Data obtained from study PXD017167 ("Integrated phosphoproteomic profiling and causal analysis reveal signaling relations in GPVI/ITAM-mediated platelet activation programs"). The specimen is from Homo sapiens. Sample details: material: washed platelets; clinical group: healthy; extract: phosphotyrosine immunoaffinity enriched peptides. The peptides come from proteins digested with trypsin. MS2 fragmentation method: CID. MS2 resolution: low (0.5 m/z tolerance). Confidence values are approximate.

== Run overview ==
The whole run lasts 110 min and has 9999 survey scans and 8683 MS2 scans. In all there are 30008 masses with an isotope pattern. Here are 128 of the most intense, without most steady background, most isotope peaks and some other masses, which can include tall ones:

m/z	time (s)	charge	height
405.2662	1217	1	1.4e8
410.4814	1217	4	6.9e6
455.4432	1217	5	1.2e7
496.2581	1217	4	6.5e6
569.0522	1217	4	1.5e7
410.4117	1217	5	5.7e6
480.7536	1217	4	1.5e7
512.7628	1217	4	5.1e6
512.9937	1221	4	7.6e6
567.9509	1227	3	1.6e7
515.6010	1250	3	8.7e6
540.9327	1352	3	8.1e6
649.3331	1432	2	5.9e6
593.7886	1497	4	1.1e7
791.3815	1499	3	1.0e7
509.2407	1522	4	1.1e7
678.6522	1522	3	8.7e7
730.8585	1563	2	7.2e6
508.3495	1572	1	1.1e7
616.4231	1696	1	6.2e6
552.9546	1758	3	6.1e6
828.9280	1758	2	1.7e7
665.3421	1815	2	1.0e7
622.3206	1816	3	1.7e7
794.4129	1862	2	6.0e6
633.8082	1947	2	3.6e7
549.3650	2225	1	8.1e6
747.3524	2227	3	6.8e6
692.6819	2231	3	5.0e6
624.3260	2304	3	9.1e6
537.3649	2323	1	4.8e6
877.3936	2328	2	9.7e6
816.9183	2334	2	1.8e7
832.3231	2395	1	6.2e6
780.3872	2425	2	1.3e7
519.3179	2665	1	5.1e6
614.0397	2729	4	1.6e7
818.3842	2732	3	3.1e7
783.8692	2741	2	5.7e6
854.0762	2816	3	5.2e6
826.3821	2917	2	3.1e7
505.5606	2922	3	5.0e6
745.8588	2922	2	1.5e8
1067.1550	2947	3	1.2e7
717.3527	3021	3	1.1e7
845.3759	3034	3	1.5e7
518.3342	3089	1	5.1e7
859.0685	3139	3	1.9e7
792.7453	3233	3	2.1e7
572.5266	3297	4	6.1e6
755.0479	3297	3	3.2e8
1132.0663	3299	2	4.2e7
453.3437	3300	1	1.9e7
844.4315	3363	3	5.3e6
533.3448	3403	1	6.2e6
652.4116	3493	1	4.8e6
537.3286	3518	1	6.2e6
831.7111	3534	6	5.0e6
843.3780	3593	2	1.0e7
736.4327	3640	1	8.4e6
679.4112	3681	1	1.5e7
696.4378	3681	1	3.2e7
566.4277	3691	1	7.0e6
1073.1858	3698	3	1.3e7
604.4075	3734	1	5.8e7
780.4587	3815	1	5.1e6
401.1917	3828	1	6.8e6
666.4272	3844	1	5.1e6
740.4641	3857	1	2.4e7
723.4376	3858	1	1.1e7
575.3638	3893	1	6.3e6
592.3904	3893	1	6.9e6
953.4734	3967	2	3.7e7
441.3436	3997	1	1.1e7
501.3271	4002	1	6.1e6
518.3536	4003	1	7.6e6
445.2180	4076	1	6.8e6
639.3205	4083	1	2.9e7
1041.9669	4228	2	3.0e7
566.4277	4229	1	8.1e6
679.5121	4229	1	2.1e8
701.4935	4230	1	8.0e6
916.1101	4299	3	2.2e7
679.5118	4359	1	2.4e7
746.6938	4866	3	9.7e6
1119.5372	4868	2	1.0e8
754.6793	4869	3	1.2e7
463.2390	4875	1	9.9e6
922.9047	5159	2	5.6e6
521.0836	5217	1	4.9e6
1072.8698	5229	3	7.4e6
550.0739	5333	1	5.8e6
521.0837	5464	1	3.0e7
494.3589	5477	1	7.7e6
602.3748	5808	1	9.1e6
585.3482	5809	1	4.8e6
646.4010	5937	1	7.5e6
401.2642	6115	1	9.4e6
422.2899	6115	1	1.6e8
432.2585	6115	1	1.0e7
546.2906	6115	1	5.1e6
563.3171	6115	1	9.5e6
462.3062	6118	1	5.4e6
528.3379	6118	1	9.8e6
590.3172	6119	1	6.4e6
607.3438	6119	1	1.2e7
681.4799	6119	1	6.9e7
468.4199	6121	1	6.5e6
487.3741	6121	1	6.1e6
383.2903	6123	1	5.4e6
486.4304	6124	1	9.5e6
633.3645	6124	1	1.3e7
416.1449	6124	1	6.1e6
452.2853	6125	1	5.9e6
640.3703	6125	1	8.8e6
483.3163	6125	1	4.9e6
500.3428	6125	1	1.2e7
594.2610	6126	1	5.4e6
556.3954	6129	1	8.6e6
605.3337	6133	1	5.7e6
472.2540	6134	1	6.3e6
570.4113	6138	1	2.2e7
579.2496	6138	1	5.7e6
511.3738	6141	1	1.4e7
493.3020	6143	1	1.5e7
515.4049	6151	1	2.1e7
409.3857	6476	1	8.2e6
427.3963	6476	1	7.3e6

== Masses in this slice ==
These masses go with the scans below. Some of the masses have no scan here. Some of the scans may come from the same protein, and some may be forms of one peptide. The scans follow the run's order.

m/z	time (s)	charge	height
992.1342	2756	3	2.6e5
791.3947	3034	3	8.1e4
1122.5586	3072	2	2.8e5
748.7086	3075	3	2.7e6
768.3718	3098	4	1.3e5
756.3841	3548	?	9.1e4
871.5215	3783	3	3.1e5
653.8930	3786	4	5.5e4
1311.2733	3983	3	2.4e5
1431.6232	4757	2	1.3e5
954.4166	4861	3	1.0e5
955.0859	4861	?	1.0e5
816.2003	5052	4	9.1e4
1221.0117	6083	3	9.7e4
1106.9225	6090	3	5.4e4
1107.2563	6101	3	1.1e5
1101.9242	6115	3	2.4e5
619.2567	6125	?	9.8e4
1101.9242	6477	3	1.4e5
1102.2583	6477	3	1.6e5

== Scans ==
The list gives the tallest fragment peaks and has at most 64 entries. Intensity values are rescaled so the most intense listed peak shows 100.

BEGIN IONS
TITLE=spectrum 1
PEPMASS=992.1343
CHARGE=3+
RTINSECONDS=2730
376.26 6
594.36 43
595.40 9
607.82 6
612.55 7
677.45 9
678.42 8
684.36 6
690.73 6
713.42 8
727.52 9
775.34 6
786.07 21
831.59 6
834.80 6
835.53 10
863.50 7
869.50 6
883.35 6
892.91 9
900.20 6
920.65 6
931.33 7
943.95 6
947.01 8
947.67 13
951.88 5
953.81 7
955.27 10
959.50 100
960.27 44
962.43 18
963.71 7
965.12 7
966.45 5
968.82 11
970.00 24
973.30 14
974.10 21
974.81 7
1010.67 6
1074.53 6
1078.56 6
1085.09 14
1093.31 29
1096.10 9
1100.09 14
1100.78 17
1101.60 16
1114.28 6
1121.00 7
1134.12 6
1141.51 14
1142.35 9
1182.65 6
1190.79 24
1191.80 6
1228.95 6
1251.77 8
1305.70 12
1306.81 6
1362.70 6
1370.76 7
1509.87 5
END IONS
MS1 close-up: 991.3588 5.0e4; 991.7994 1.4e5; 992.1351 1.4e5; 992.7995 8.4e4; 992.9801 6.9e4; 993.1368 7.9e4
Candidate sequences:
- [+229.1629]-QHS[+79.9663]LPSSEHLGADGGLY[+79.9663]QIPPQPR at M+1 [0.70]
- [+229.1629]-QHSLPSS[+79.9663]EHLGADGGLY[+79.9663]QIPPQPR at M+1 [0.15]
- [+229.1629]-QHSLPS[+79.9663]SEHLGADGGLY[+79.9663]QIPPQPR at M+1 [0.15]
The site of the modification is ambiguous.
Interpreted peaks, assuming the first: y5 at 594.36 | b19^2 at 1190.79 | b13-98^2 at 786.07 | b19-98^2 at 1141.51 | y20^2 at 1100.09 | b18-98^2 at 1085.09 | y11 at 1305.70 | y7 at 835.53 | b4-98 at 677.45 | y5+i at 595.40 | b10^2 at 713.42 | b14^2 at 863.50 | b18^2 at 1134.12 | y8 at 1078.56 | b9-98^2 at 607.82 | b4 at 775.34 | y15^2 at 831.59 | y11+i at 1306.81

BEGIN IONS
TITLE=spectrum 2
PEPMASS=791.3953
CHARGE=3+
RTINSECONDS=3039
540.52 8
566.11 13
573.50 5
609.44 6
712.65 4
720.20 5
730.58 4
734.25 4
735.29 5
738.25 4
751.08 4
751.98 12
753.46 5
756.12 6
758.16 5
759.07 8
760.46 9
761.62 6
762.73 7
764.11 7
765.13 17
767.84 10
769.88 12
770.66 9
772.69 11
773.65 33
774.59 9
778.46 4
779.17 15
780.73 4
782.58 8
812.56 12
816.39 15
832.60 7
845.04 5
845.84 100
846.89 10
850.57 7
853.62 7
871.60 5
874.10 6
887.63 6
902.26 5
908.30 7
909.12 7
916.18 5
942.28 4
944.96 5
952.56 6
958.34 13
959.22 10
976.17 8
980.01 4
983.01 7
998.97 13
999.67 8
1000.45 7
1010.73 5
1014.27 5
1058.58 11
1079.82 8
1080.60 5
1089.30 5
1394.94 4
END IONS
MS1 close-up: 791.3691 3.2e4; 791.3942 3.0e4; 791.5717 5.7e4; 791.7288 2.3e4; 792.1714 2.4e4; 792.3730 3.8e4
Candidate sequences: unassigned

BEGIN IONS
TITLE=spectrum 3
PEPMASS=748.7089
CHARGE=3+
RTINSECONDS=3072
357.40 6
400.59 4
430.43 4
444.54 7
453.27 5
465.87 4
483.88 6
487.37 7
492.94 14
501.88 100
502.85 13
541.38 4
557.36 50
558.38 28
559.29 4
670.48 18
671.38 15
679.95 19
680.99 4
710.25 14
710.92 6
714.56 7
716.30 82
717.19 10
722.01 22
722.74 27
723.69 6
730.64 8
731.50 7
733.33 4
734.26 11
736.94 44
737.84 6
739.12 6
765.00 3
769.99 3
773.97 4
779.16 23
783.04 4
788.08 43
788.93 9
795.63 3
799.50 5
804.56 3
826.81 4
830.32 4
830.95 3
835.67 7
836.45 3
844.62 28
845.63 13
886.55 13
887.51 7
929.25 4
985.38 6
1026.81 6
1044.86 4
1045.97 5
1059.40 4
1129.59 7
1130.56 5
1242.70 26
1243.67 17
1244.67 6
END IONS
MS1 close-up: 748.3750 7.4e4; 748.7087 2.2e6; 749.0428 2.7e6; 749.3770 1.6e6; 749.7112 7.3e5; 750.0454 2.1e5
Candidate sequences:
- [+229.1629]-TRPESSDLY[+79.9663]SEIPALTR [0.98]
Interpreted peaks: b7^2 at 501.88 | y5 at 557.36 | b11^2 at 788.08 | b12^2 at 844.62 | y12^2 at 722.74 | y10 at 1242.70 | b11-18^2 at 779.16 | y6 at 670.48 | y10+i at 1243.67 | y8 at 886.55 | b2 at 487.37 | y9 at 1129.59 | y9+i at 1130.56 | y7 at 799.50 | y14^2 at 830.95

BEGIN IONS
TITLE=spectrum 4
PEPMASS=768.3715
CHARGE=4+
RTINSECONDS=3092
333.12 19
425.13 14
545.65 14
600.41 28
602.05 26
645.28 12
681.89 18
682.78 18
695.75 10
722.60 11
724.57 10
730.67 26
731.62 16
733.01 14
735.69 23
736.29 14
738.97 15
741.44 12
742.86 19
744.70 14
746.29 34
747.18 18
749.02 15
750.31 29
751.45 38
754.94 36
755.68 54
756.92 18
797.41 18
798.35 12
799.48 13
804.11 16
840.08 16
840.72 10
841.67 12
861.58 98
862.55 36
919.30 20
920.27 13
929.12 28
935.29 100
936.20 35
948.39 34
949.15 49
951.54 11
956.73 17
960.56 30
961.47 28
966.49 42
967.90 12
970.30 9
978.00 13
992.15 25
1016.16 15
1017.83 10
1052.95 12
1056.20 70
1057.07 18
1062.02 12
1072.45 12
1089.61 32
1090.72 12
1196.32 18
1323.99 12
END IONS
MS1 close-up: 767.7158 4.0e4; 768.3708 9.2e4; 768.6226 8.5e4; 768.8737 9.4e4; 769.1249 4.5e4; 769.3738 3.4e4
Candidate sequences:
- [+229.1629]-APK[+229.1629]EEADYEDDFLEYDQEHIR [0.99]
Interpreted peaks: b12^2 at 935.29 | b11^2 at 861.58 | b14^2 at 1056.20 | b3 at 755.68 | b20^3 at 966.49 | b9^2 at 746.29 | y8 at 1089.61 | y7 at 960.56 | b7^2 at 600.41 | y9^2 at 602.05 | y6 at 797.41 | b8^2 at 681.89 | b10^2 at 804.11 | y11^2 at 733.01 | y8+i at 1090.72 | b18^2 at 1323.99 | y6+i at 798.35

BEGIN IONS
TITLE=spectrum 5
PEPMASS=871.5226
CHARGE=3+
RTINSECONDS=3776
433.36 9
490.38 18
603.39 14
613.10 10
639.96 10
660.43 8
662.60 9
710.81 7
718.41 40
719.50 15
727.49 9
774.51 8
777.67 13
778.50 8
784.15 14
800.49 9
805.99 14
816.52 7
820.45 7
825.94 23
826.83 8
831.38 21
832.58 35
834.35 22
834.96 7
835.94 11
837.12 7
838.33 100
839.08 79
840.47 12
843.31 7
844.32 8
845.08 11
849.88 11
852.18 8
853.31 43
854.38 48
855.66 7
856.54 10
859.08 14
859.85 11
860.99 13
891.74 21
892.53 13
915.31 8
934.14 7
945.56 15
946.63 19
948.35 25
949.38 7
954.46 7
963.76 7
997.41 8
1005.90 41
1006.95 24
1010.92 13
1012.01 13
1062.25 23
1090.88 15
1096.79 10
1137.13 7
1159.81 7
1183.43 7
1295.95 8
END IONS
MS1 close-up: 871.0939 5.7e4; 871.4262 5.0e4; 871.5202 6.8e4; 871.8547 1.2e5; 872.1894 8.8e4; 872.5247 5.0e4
Candidate sequences:
- [+229.1629]-RVLLLGSQQAGTTLNLDLGGK[+229.1629] [0.99]
Interpreted peaks: b17^2 at 1005.90 | y5 at 718.41 | b16^2 at 948.35 | b18^2 at 1062.25 | b14^2 at 834.35 | b15^2 at 891.74 | y6 at 831.38 | y3 at 490.38 | y5+i at 719.50 | b19^2 at 1090.88 | y7 at 945.56 | y4 at 603.39 | b9^2 at 613.10 | b8 at 1096.79 | b12^2 at 727.49 | y2 at 433.36 | b10 at 1295.95 | y9 at 1159.81

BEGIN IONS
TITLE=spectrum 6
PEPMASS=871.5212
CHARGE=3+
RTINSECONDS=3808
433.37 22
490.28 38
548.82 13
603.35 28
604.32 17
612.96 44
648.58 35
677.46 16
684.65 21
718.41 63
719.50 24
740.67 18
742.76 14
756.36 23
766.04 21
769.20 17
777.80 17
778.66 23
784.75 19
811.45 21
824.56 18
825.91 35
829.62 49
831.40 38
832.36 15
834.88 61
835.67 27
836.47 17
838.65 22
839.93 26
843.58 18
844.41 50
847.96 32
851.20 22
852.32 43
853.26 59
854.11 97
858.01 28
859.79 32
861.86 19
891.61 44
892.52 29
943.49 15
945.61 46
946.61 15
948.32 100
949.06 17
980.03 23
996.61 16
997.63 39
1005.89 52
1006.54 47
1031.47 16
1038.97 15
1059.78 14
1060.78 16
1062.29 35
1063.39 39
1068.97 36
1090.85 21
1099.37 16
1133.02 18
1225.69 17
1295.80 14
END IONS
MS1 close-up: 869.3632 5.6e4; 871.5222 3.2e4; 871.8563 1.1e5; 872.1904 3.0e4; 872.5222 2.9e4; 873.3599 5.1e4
Same precursor as scan 5. The peaks in common include that scan's b18^2, b19^2, y2, y3, y4, y5, y6 and y7.
Candidate sequences:
- [+229.1629]-RVLLLGSQQAGTTLNLDLGGK[+229.1629] [0.99]
Interpreted peaks: b16^2 at 948.32 | y5 at 718.41 | b14^2 at 834.88 | b17^2 at 1005.89 | y7 at 945.61 | b15^2 at 891.61 | b9^2 at 612.96 | y3 at 490.28 | y6 at 831.40 | b18^2 at 1062.29 | b10^2 at 648.58 | y4 at 603.35 | y5+i at 719.50 | y2 at 433.37 | b19^2 at 1090.85 | b5 at 824.56 | b13^2 at 777.80 | b17-18^2 at 996.61 | y6+i at 832.36 | y7+i at 946.61 | b10 at 1295.80 | b8^2 at 548.82

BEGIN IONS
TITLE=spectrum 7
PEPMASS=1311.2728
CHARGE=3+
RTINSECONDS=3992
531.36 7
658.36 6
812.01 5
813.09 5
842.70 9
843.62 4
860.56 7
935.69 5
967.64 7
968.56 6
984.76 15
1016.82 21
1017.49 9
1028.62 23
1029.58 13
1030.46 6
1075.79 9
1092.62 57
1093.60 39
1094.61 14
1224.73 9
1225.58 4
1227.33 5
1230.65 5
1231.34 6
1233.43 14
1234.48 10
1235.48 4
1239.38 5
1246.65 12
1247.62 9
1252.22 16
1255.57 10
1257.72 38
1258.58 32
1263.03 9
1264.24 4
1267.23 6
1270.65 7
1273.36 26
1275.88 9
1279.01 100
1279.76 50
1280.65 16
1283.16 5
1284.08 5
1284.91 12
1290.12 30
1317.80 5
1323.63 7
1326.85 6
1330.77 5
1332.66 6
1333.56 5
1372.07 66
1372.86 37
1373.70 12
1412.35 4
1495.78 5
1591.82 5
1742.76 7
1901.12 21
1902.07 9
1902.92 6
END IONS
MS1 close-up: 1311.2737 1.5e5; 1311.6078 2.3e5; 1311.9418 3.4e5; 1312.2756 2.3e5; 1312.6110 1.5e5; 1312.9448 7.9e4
Candidate sequences:
- [+229.1629]-GLEEAPASSEETY[+79.9663]QVPTLPRPPT[+79.9663]PGPVYEQM[+15.9949]R [0.55]
- [+229.1629]-GLEEAPASS[+79.9663]EETYQVPTLPRPPT[+79.9663]PGPVYEQM[+15.9949]R [0.10]
- [+229.1629]-GLEEAPAS[+79.9663]SEETYQVPTLPRPPT[+79.9663]PGPVYEQM[+15.9949]R [0.10]
- [+229.1629]-GLEEAPASSEET[+79.9663]YQVPTLPRPPT[+79.9663]PGPVYEQM[+15.9949]R [0.05]
The site of the modification is ambiguous.
Interpreted peaks, assuming the first: prec-98^3 at 1279.01 | b23-98^2 at 1372.07 | y9 at 1092.62 | y9+i at 1093.60 | y17^2 at 1016.82 | b15 at 1901.12 | b8 at 984.76 | b20^2 at 1233.43 | y10-18 at 1255.57 | y18-98^2 at 1017.49 | b15+i at 1902.07 | b4 at 658.36 | y14-98^2 at 812.01 | y22-98^2 at 1317.80

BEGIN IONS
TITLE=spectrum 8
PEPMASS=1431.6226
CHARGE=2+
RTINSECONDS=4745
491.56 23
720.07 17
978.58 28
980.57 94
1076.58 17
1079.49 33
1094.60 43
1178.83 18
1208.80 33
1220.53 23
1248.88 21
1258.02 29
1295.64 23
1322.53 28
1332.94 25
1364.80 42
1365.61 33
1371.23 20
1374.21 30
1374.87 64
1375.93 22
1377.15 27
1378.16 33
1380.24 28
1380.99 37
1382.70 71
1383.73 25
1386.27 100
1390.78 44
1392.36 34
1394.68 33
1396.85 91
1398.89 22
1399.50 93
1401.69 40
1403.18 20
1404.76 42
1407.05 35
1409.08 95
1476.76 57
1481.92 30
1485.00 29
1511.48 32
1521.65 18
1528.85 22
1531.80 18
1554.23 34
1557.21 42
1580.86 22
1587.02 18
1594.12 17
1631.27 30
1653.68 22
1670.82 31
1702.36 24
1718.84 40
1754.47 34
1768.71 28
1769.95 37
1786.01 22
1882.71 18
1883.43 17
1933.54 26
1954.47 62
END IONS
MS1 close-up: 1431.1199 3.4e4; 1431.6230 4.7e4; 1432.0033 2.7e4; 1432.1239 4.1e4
Candidate sequences:
- [+229.1629]-LFPEFDDSDY[+79.9663]DEVPEEGPGAPAR at M+1 [0.70]
- [+229.1629]-LFPEFDDS[+79.9663]DYDEVPEEGPGAPAR at M+1 [0.05]
The site of the modification is ambiguous.
Interpreted peaks, assuming the first: y10 at 980.57 | y11 at 1079.49 | y12 at 1208.80 | y16 at 1768.71 | b6 at 978.58 | b9 at 1295.64 | b11 at 1653.68

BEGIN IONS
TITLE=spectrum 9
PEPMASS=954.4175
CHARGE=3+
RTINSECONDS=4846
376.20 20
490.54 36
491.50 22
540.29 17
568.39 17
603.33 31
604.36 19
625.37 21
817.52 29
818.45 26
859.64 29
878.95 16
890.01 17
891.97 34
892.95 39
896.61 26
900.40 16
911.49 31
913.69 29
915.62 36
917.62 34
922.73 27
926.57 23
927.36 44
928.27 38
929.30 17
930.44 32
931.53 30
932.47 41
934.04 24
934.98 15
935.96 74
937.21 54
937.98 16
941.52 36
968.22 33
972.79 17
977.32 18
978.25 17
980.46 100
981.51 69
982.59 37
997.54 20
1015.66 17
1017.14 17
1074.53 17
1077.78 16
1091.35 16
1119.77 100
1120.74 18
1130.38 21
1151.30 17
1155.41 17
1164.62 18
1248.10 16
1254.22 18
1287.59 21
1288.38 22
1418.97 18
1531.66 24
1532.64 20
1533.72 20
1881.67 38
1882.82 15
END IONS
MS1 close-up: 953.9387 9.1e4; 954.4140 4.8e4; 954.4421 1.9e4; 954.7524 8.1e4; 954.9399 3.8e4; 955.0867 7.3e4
Candidate sequences:
- [+229.1629]-LFPEFDDSDY[+79.9663]DEVPEEGPGAPAR [0.85]
Interpreted peaks: y10 at 980.46 | y10+i at 981.51 | b13-18^2 at 932.47 | b13 at 1881.67 | b13^2 at 941.52 | b2 or y10^2 at 490.54 | b12^2 at 891.97 | y7 at 625.37 | y11^2 at 540.29 | y6 at 568.39 | b13+i at 1882.82

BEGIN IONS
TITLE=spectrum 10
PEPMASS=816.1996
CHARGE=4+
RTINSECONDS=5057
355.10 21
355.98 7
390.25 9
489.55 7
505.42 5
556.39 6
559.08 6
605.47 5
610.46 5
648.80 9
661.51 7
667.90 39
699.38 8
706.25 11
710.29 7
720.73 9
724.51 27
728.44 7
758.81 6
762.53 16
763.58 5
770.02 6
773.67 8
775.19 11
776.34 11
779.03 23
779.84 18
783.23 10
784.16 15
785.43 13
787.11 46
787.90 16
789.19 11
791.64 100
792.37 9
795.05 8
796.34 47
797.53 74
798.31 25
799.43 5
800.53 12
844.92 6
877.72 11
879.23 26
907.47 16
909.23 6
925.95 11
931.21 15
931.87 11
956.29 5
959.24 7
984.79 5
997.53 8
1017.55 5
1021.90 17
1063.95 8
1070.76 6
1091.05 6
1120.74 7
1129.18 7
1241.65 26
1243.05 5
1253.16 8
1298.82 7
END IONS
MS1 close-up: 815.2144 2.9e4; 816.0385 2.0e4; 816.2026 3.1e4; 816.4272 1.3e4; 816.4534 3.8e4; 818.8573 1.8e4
Candidate sequences:
- [+229.1629]-S[+79.9663]IRLPETIDLGALYLSMK[+229.1629]DTEK[+229.1629] at M+1 [0.30]
- [+229.1629]-SIRLPET[+79.9663]IDLGALYLSMK[+229.1629]DTEK[+229.1629] at M+1 [0.15]
The site of the modification is ambiguous.
Interpreted peaks, assuming the first: prec-98^4 at 791.64 | y9^2 at 787.11 | b9^2 at 667.90 | b10^2 at 724.51 | y11^2 at 879.23 | y18^2 at 1241.65 | y14^2 at 1021.90 | y12^2 or b6-98 at 907.47 | b4-17 at 762.53 | b14-98^2 at 877.72 | y7^2 at 648.80 | b4^2 or b5-98^2 at 390.25 | b13^2 at 844.92 | b8^2 at 610.46 | b4-17+i at 763.58 | b16-18^2 at 1017.55

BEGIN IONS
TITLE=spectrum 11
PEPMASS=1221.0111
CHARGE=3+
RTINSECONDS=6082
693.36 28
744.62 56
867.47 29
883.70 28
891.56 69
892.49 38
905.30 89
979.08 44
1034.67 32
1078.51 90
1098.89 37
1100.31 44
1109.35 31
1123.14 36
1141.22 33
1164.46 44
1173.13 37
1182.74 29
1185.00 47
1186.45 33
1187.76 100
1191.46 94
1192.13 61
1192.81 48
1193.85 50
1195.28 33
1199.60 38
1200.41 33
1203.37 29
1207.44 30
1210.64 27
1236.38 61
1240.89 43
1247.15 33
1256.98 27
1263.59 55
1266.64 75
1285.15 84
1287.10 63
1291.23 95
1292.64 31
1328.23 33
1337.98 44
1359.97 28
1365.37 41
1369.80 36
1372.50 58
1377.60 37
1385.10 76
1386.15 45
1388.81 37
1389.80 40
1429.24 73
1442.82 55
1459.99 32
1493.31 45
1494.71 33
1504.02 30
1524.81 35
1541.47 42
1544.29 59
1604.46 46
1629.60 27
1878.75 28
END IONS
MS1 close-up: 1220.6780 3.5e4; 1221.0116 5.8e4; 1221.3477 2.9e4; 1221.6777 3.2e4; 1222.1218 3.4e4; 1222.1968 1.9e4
Candidate sequences:
- [+229.1629]-K[+229.1629]NAQIGIAMLVSVGNLEEAGESVSFQLQIR at M+1 [0.60]
Interpreted peaks: b24^2 at 1429.24 | y7 at 891.56 | a3 at 744.62 | y11 at 1263.59 | y7+i at 892.49 | b19^2 at 1199.60 | b16^2 at 1034.67 | b21^2 at 1292.64 | y22^2 at 1203.37 | b9^2 at 693.36 | b4-17 or b13-18^2 at 883.70

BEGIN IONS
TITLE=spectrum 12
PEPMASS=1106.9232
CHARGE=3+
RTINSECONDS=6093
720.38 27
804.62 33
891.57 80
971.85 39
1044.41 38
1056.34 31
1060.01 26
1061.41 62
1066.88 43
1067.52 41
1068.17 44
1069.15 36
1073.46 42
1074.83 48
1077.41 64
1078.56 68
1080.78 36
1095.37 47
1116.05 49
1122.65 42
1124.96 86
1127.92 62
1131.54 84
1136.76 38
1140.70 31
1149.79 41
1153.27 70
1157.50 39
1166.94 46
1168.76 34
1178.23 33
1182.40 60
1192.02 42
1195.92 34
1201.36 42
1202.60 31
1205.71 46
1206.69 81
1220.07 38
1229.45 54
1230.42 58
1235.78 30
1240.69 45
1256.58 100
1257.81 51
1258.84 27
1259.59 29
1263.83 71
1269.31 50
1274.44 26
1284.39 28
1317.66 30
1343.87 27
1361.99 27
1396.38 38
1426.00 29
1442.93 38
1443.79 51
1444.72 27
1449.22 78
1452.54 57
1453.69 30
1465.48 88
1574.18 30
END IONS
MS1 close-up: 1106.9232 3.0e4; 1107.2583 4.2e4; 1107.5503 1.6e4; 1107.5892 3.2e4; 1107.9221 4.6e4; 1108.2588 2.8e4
Candidate sequences:
- [+229.1629]-NAQIGIAM[+15.9949]LVSVGNLEEAGESVSFQLQIR [0.85]
Interpreted peaks: y10 at 1206.69 | y7 at 891.57 | y11 at 1263.83 | y9 at 1077.41 | b26^2 at 1452.54 | b12 at 1442.93 | y6 at 804.62 | y12-17 at 1317.66 | b12-17 at 1426.00 | b11 at 1343.87

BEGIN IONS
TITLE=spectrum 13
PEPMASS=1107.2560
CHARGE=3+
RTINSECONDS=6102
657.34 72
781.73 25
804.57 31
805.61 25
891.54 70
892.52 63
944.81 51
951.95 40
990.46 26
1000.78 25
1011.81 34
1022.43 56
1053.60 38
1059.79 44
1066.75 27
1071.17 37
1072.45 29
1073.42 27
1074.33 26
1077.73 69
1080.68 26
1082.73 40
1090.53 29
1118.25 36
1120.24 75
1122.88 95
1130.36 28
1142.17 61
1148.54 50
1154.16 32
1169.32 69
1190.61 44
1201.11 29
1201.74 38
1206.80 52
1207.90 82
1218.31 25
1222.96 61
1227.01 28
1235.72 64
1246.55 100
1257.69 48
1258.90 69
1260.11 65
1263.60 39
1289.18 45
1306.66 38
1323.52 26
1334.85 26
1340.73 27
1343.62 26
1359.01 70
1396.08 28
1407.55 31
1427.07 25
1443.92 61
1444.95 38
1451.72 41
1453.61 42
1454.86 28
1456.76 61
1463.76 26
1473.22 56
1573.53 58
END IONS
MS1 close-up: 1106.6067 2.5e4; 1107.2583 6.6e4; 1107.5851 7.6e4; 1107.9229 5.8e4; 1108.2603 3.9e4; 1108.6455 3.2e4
Candidate sequences:
- [+229.1629]-NAQIGIAM[+15.9949]LVSVGNLEEAGESVSFQLQIR at M+1 [0.50]
- [+229.1629]-N[+0.9840]AQIGIAM[+15.9949]LVSVGNLEEAGESVSFQLQIR [0.25]
- [+229.1629]-NAQIGIAM[+15.9949]LVSVGN[+0.9840]LEEAGESVSFQLQIR [0.05]
- [+229.1629]-NAQ[+0.9840]IGIAM[+15.9949]LVSVGNLEEAGESVSFQLQIR [0.05]
Interpreted peaks, assuming the first: y5 at 657.34 | y7 at 891.54 | y9 at 1077.73 | y10 at 1206.80 | y11 at 1263.60 | y6 at 804.57 | b25^2 at 1396.08 | y13 at 1463.76 | y8 at 990.46 | b11 at 1343.62 | y12 at 1334.85

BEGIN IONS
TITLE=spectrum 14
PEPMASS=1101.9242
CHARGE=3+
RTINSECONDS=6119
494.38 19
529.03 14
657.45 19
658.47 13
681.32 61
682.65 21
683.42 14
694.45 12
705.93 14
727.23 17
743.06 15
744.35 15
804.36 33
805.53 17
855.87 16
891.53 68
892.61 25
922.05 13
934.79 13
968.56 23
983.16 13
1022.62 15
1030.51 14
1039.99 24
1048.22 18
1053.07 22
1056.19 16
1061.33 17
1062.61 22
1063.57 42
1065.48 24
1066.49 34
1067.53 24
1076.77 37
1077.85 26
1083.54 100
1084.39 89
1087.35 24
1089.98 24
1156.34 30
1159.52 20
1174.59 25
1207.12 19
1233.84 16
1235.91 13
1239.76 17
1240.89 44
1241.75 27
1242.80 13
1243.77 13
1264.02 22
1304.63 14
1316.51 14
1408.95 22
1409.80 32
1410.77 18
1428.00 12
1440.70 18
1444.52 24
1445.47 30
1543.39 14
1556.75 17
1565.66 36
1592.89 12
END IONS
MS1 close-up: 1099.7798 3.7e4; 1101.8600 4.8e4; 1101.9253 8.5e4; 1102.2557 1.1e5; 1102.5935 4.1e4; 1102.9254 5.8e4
Candidate sequences:
- [+229.1629]-NAQIGIAMLVSVGNLEEAGESVSFQLQIR at M+1 [0.45]
- [+229.1629]-N[+0.9840]AQIGIAMLVSVGNLEEAGESVSFQLQIR [0.10]
- [+229.1629]-NAQ[+0.9840]IGIAMLVSVGNLEEAGESVSFQLQIR [0.05]
Interpreted peaks, assuming the first: y7 at 891.53 | b10 at 1240.89 | y6 at 804.36 | b12-17 at 1409.80 | b10+i at 1241.75 | y7+i at 892.61 | b26^2 at 1444.52 | b12-18 at 1408.95 | y5 at 657.45 | b12-17+i at 1410.77 | y6+i at 805.53 | y14 at 1592.89

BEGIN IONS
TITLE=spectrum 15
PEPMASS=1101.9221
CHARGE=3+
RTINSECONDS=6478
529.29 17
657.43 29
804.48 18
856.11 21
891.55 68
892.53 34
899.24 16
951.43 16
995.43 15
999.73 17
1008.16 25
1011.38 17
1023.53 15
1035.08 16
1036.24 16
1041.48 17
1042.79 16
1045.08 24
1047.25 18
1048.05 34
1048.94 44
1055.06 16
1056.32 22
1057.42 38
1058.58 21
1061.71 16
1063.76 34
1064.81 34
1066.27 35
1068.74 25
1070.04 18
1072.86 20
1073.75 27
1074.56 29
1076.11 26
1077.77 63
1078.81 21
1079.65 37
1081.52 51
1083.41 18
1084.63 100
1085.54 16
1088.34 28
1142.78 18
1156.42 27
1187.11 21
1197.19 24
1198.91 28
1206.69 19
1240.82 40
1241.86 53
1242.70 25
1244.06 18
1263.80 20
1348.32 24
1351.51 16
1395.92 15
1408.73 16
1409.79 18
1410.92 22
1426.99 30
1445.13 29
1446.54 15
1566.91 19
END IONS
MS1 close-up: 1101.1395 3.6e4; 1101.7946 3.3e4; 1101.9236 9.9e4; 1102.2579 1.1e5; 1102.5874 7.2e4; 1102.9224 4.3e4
Candidate sequences:
- [+229.1629]-N[+0.9840]AQIGIAMLVSVGNLEEAGESVSFQLQIR [0.40]
- [+229.1629]-NAQIGIAMLVSVGNLEEAGESVSFQLQIR at M+1 [0.40]
- [+229.1629]-NAQ[+0.9840]IGIAMLVSVGNLEEAGESVSFQLQIR [0.05]
Interpreted peaks, assuming the first: y7 at 891.55 | y9 at 1077.77 | b23-18^2 or b10 at 1241.86 | y20^2 at 1081.52 | y7+i at 892.53 | y27^2 or b26^2 at 1445.13 | y5 or b4 at 657.43 | y9+i at 1078.81 | y11 at 1263.80 | y10 at 1206.69 | b12-18 at 1409.79 | y6 at 804.48 | b9 at 1142.78 | y4 at 529.29

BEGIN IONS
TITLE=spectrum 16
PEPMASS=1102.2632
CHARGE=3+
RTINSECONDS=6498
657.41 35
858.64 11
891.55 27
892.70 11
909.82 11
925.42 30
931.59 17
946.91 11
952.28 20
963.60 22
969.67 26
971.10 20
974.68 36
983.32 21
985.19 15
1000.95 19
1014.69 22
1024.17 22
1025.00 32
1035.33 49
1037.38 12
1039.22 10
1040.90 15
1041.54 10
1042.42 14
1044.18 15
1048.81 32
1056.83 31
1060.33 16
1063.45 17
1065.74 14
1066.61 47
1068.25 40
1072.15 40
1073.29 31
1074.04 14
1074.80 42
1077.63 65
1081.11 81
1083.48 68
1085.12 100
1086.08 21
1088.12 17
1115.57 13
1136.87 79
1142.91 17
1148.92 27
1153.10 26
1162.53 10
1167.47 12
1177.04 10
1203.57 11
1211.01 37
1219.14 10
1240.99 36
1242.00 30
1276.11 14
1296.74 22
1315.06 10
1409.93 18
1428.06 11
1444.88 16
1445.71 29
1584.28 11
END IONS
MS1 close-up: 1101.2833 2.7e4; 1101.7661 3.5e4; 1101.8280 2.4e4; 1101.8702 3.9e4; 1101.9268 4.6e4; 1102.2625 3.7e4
Candidate sequences:
- [+229.1629]-NAQIGIAMLVSVGNLEEAGESVSFQLQIR at M+2 [0.55]
Interpreted peaks: y9 at 1077.63 | b10 or b23-18^2 at 1240.99 | y5 at 657.41 | y13-18 at 1445.71 | y7 at 891.55 | b17^2 at 985.19 | y22^2 at 1203.57 | y7+i at 892.70

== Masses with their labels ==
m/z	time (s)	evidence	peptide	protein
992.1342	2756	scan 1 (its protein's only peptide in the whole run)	[+229.1629]-QHS[+79.9663]LPSSEHLGADGGLY[+79.9663]QIPPQPR at M+1 (site uncertain)	NCKIPSD (rests on one peptide)
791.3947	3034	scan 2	unassigned	-
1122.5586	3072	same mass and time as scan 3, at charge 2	[+229.1629]-TRPESSDLY[+79.9663]SEIPALTR	FHOD1
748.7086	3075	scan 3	[+229.1629]-TRPESSDLY[+79.9663]SEIPALTR	FHOD1
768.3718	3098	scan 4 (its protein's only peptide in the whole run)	[+229.1629]-APK[+229.1629]EEADYEDDFLEYDQEHIR	DICER1 (rests on one peptide)
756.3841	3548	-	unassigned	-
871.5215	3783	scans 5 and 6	[+229.1629]-RVLLLGSQQAGTTLNLDLGGK[+229.1629]	ITGA2B
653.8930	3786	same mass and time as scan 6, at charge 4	[+229.1629]-RVLLLGSQQAGTTLNLDLGGK[+229.1629]	ITGA2B
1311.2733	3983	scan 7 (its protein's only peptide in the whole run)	[+229.1629]-GLEEAPASSEETY[+79.9663]QVPTLPRPPT[+79.9663]PGPVYEQM[+15.9949]R (uncertain)	CASS4, if the peptide is right (rests on one peptide)
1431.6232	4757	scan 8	[+229.1629]-LFPEFDDSDY[+79.9663]DEVPEEGPGAPAR at M+1 (uncertain)	ARAP1, if the peptide is right
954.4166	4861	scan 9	[+229.1629]-LFPEFDDSDY[+79.9663]DEVPEEGPGAPAR	ARAP1
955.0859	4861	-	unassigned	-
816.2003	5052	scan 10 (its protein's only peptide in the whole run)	[+229.1629]-S[+79.9663]IRLPETIDLGALYLSMK[+229.1629]DTEK[+229.1629] at M+1 (only a guess)	PLEK, if the peptide is right (rests on one peptide)
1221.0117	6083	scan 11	[+229.1629]-K[+229.1629]NAQIGIAMLVSVGNLEEAGESVSFQLQIR at M+1 (uncertain)	ITGA2B, if the peptide is right
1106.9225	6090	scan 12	[+229.1629]-NAQIGIAM[+15.9949]LVSVGNLEEAGESVSFQLQIR	ITGA2B
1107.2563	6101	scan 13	[+229.1629]-NAQIGIAM[+15.9949]LVSVGNLEEAGESVSFQLQIR at M+1 (modification uncertain)	ITGA2B
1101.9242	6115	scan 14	[+229.1629]-NAQIGIAMLVSVGNLEEAGESVSFQLQIR at M+1 (only a guess)	ITGA2B, if the peptide is right
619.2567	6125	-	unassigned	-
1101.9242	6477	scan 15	[+229.1629]-N[+0.9840]AQIGIAMLVSVGNLEEAGESVSFQLQIR (modification uncertain)	ITGA2B
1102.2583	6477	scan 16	[+229.1629]-NAQIGIAMLVSVGNLEEAGESVSFQLQIR at M+2 (uncertain)	ITGA2B, if the peptide is right

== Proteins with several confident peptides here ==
- Scans 5, 6, 12, 13 and 15: 2 peptides of Integrin alpha-IIb (ITGA2B, P08514). These scans cover residues 551-571 and 727-755 of its 1039 residues. Scans 11, 14 and 16 may belong here too.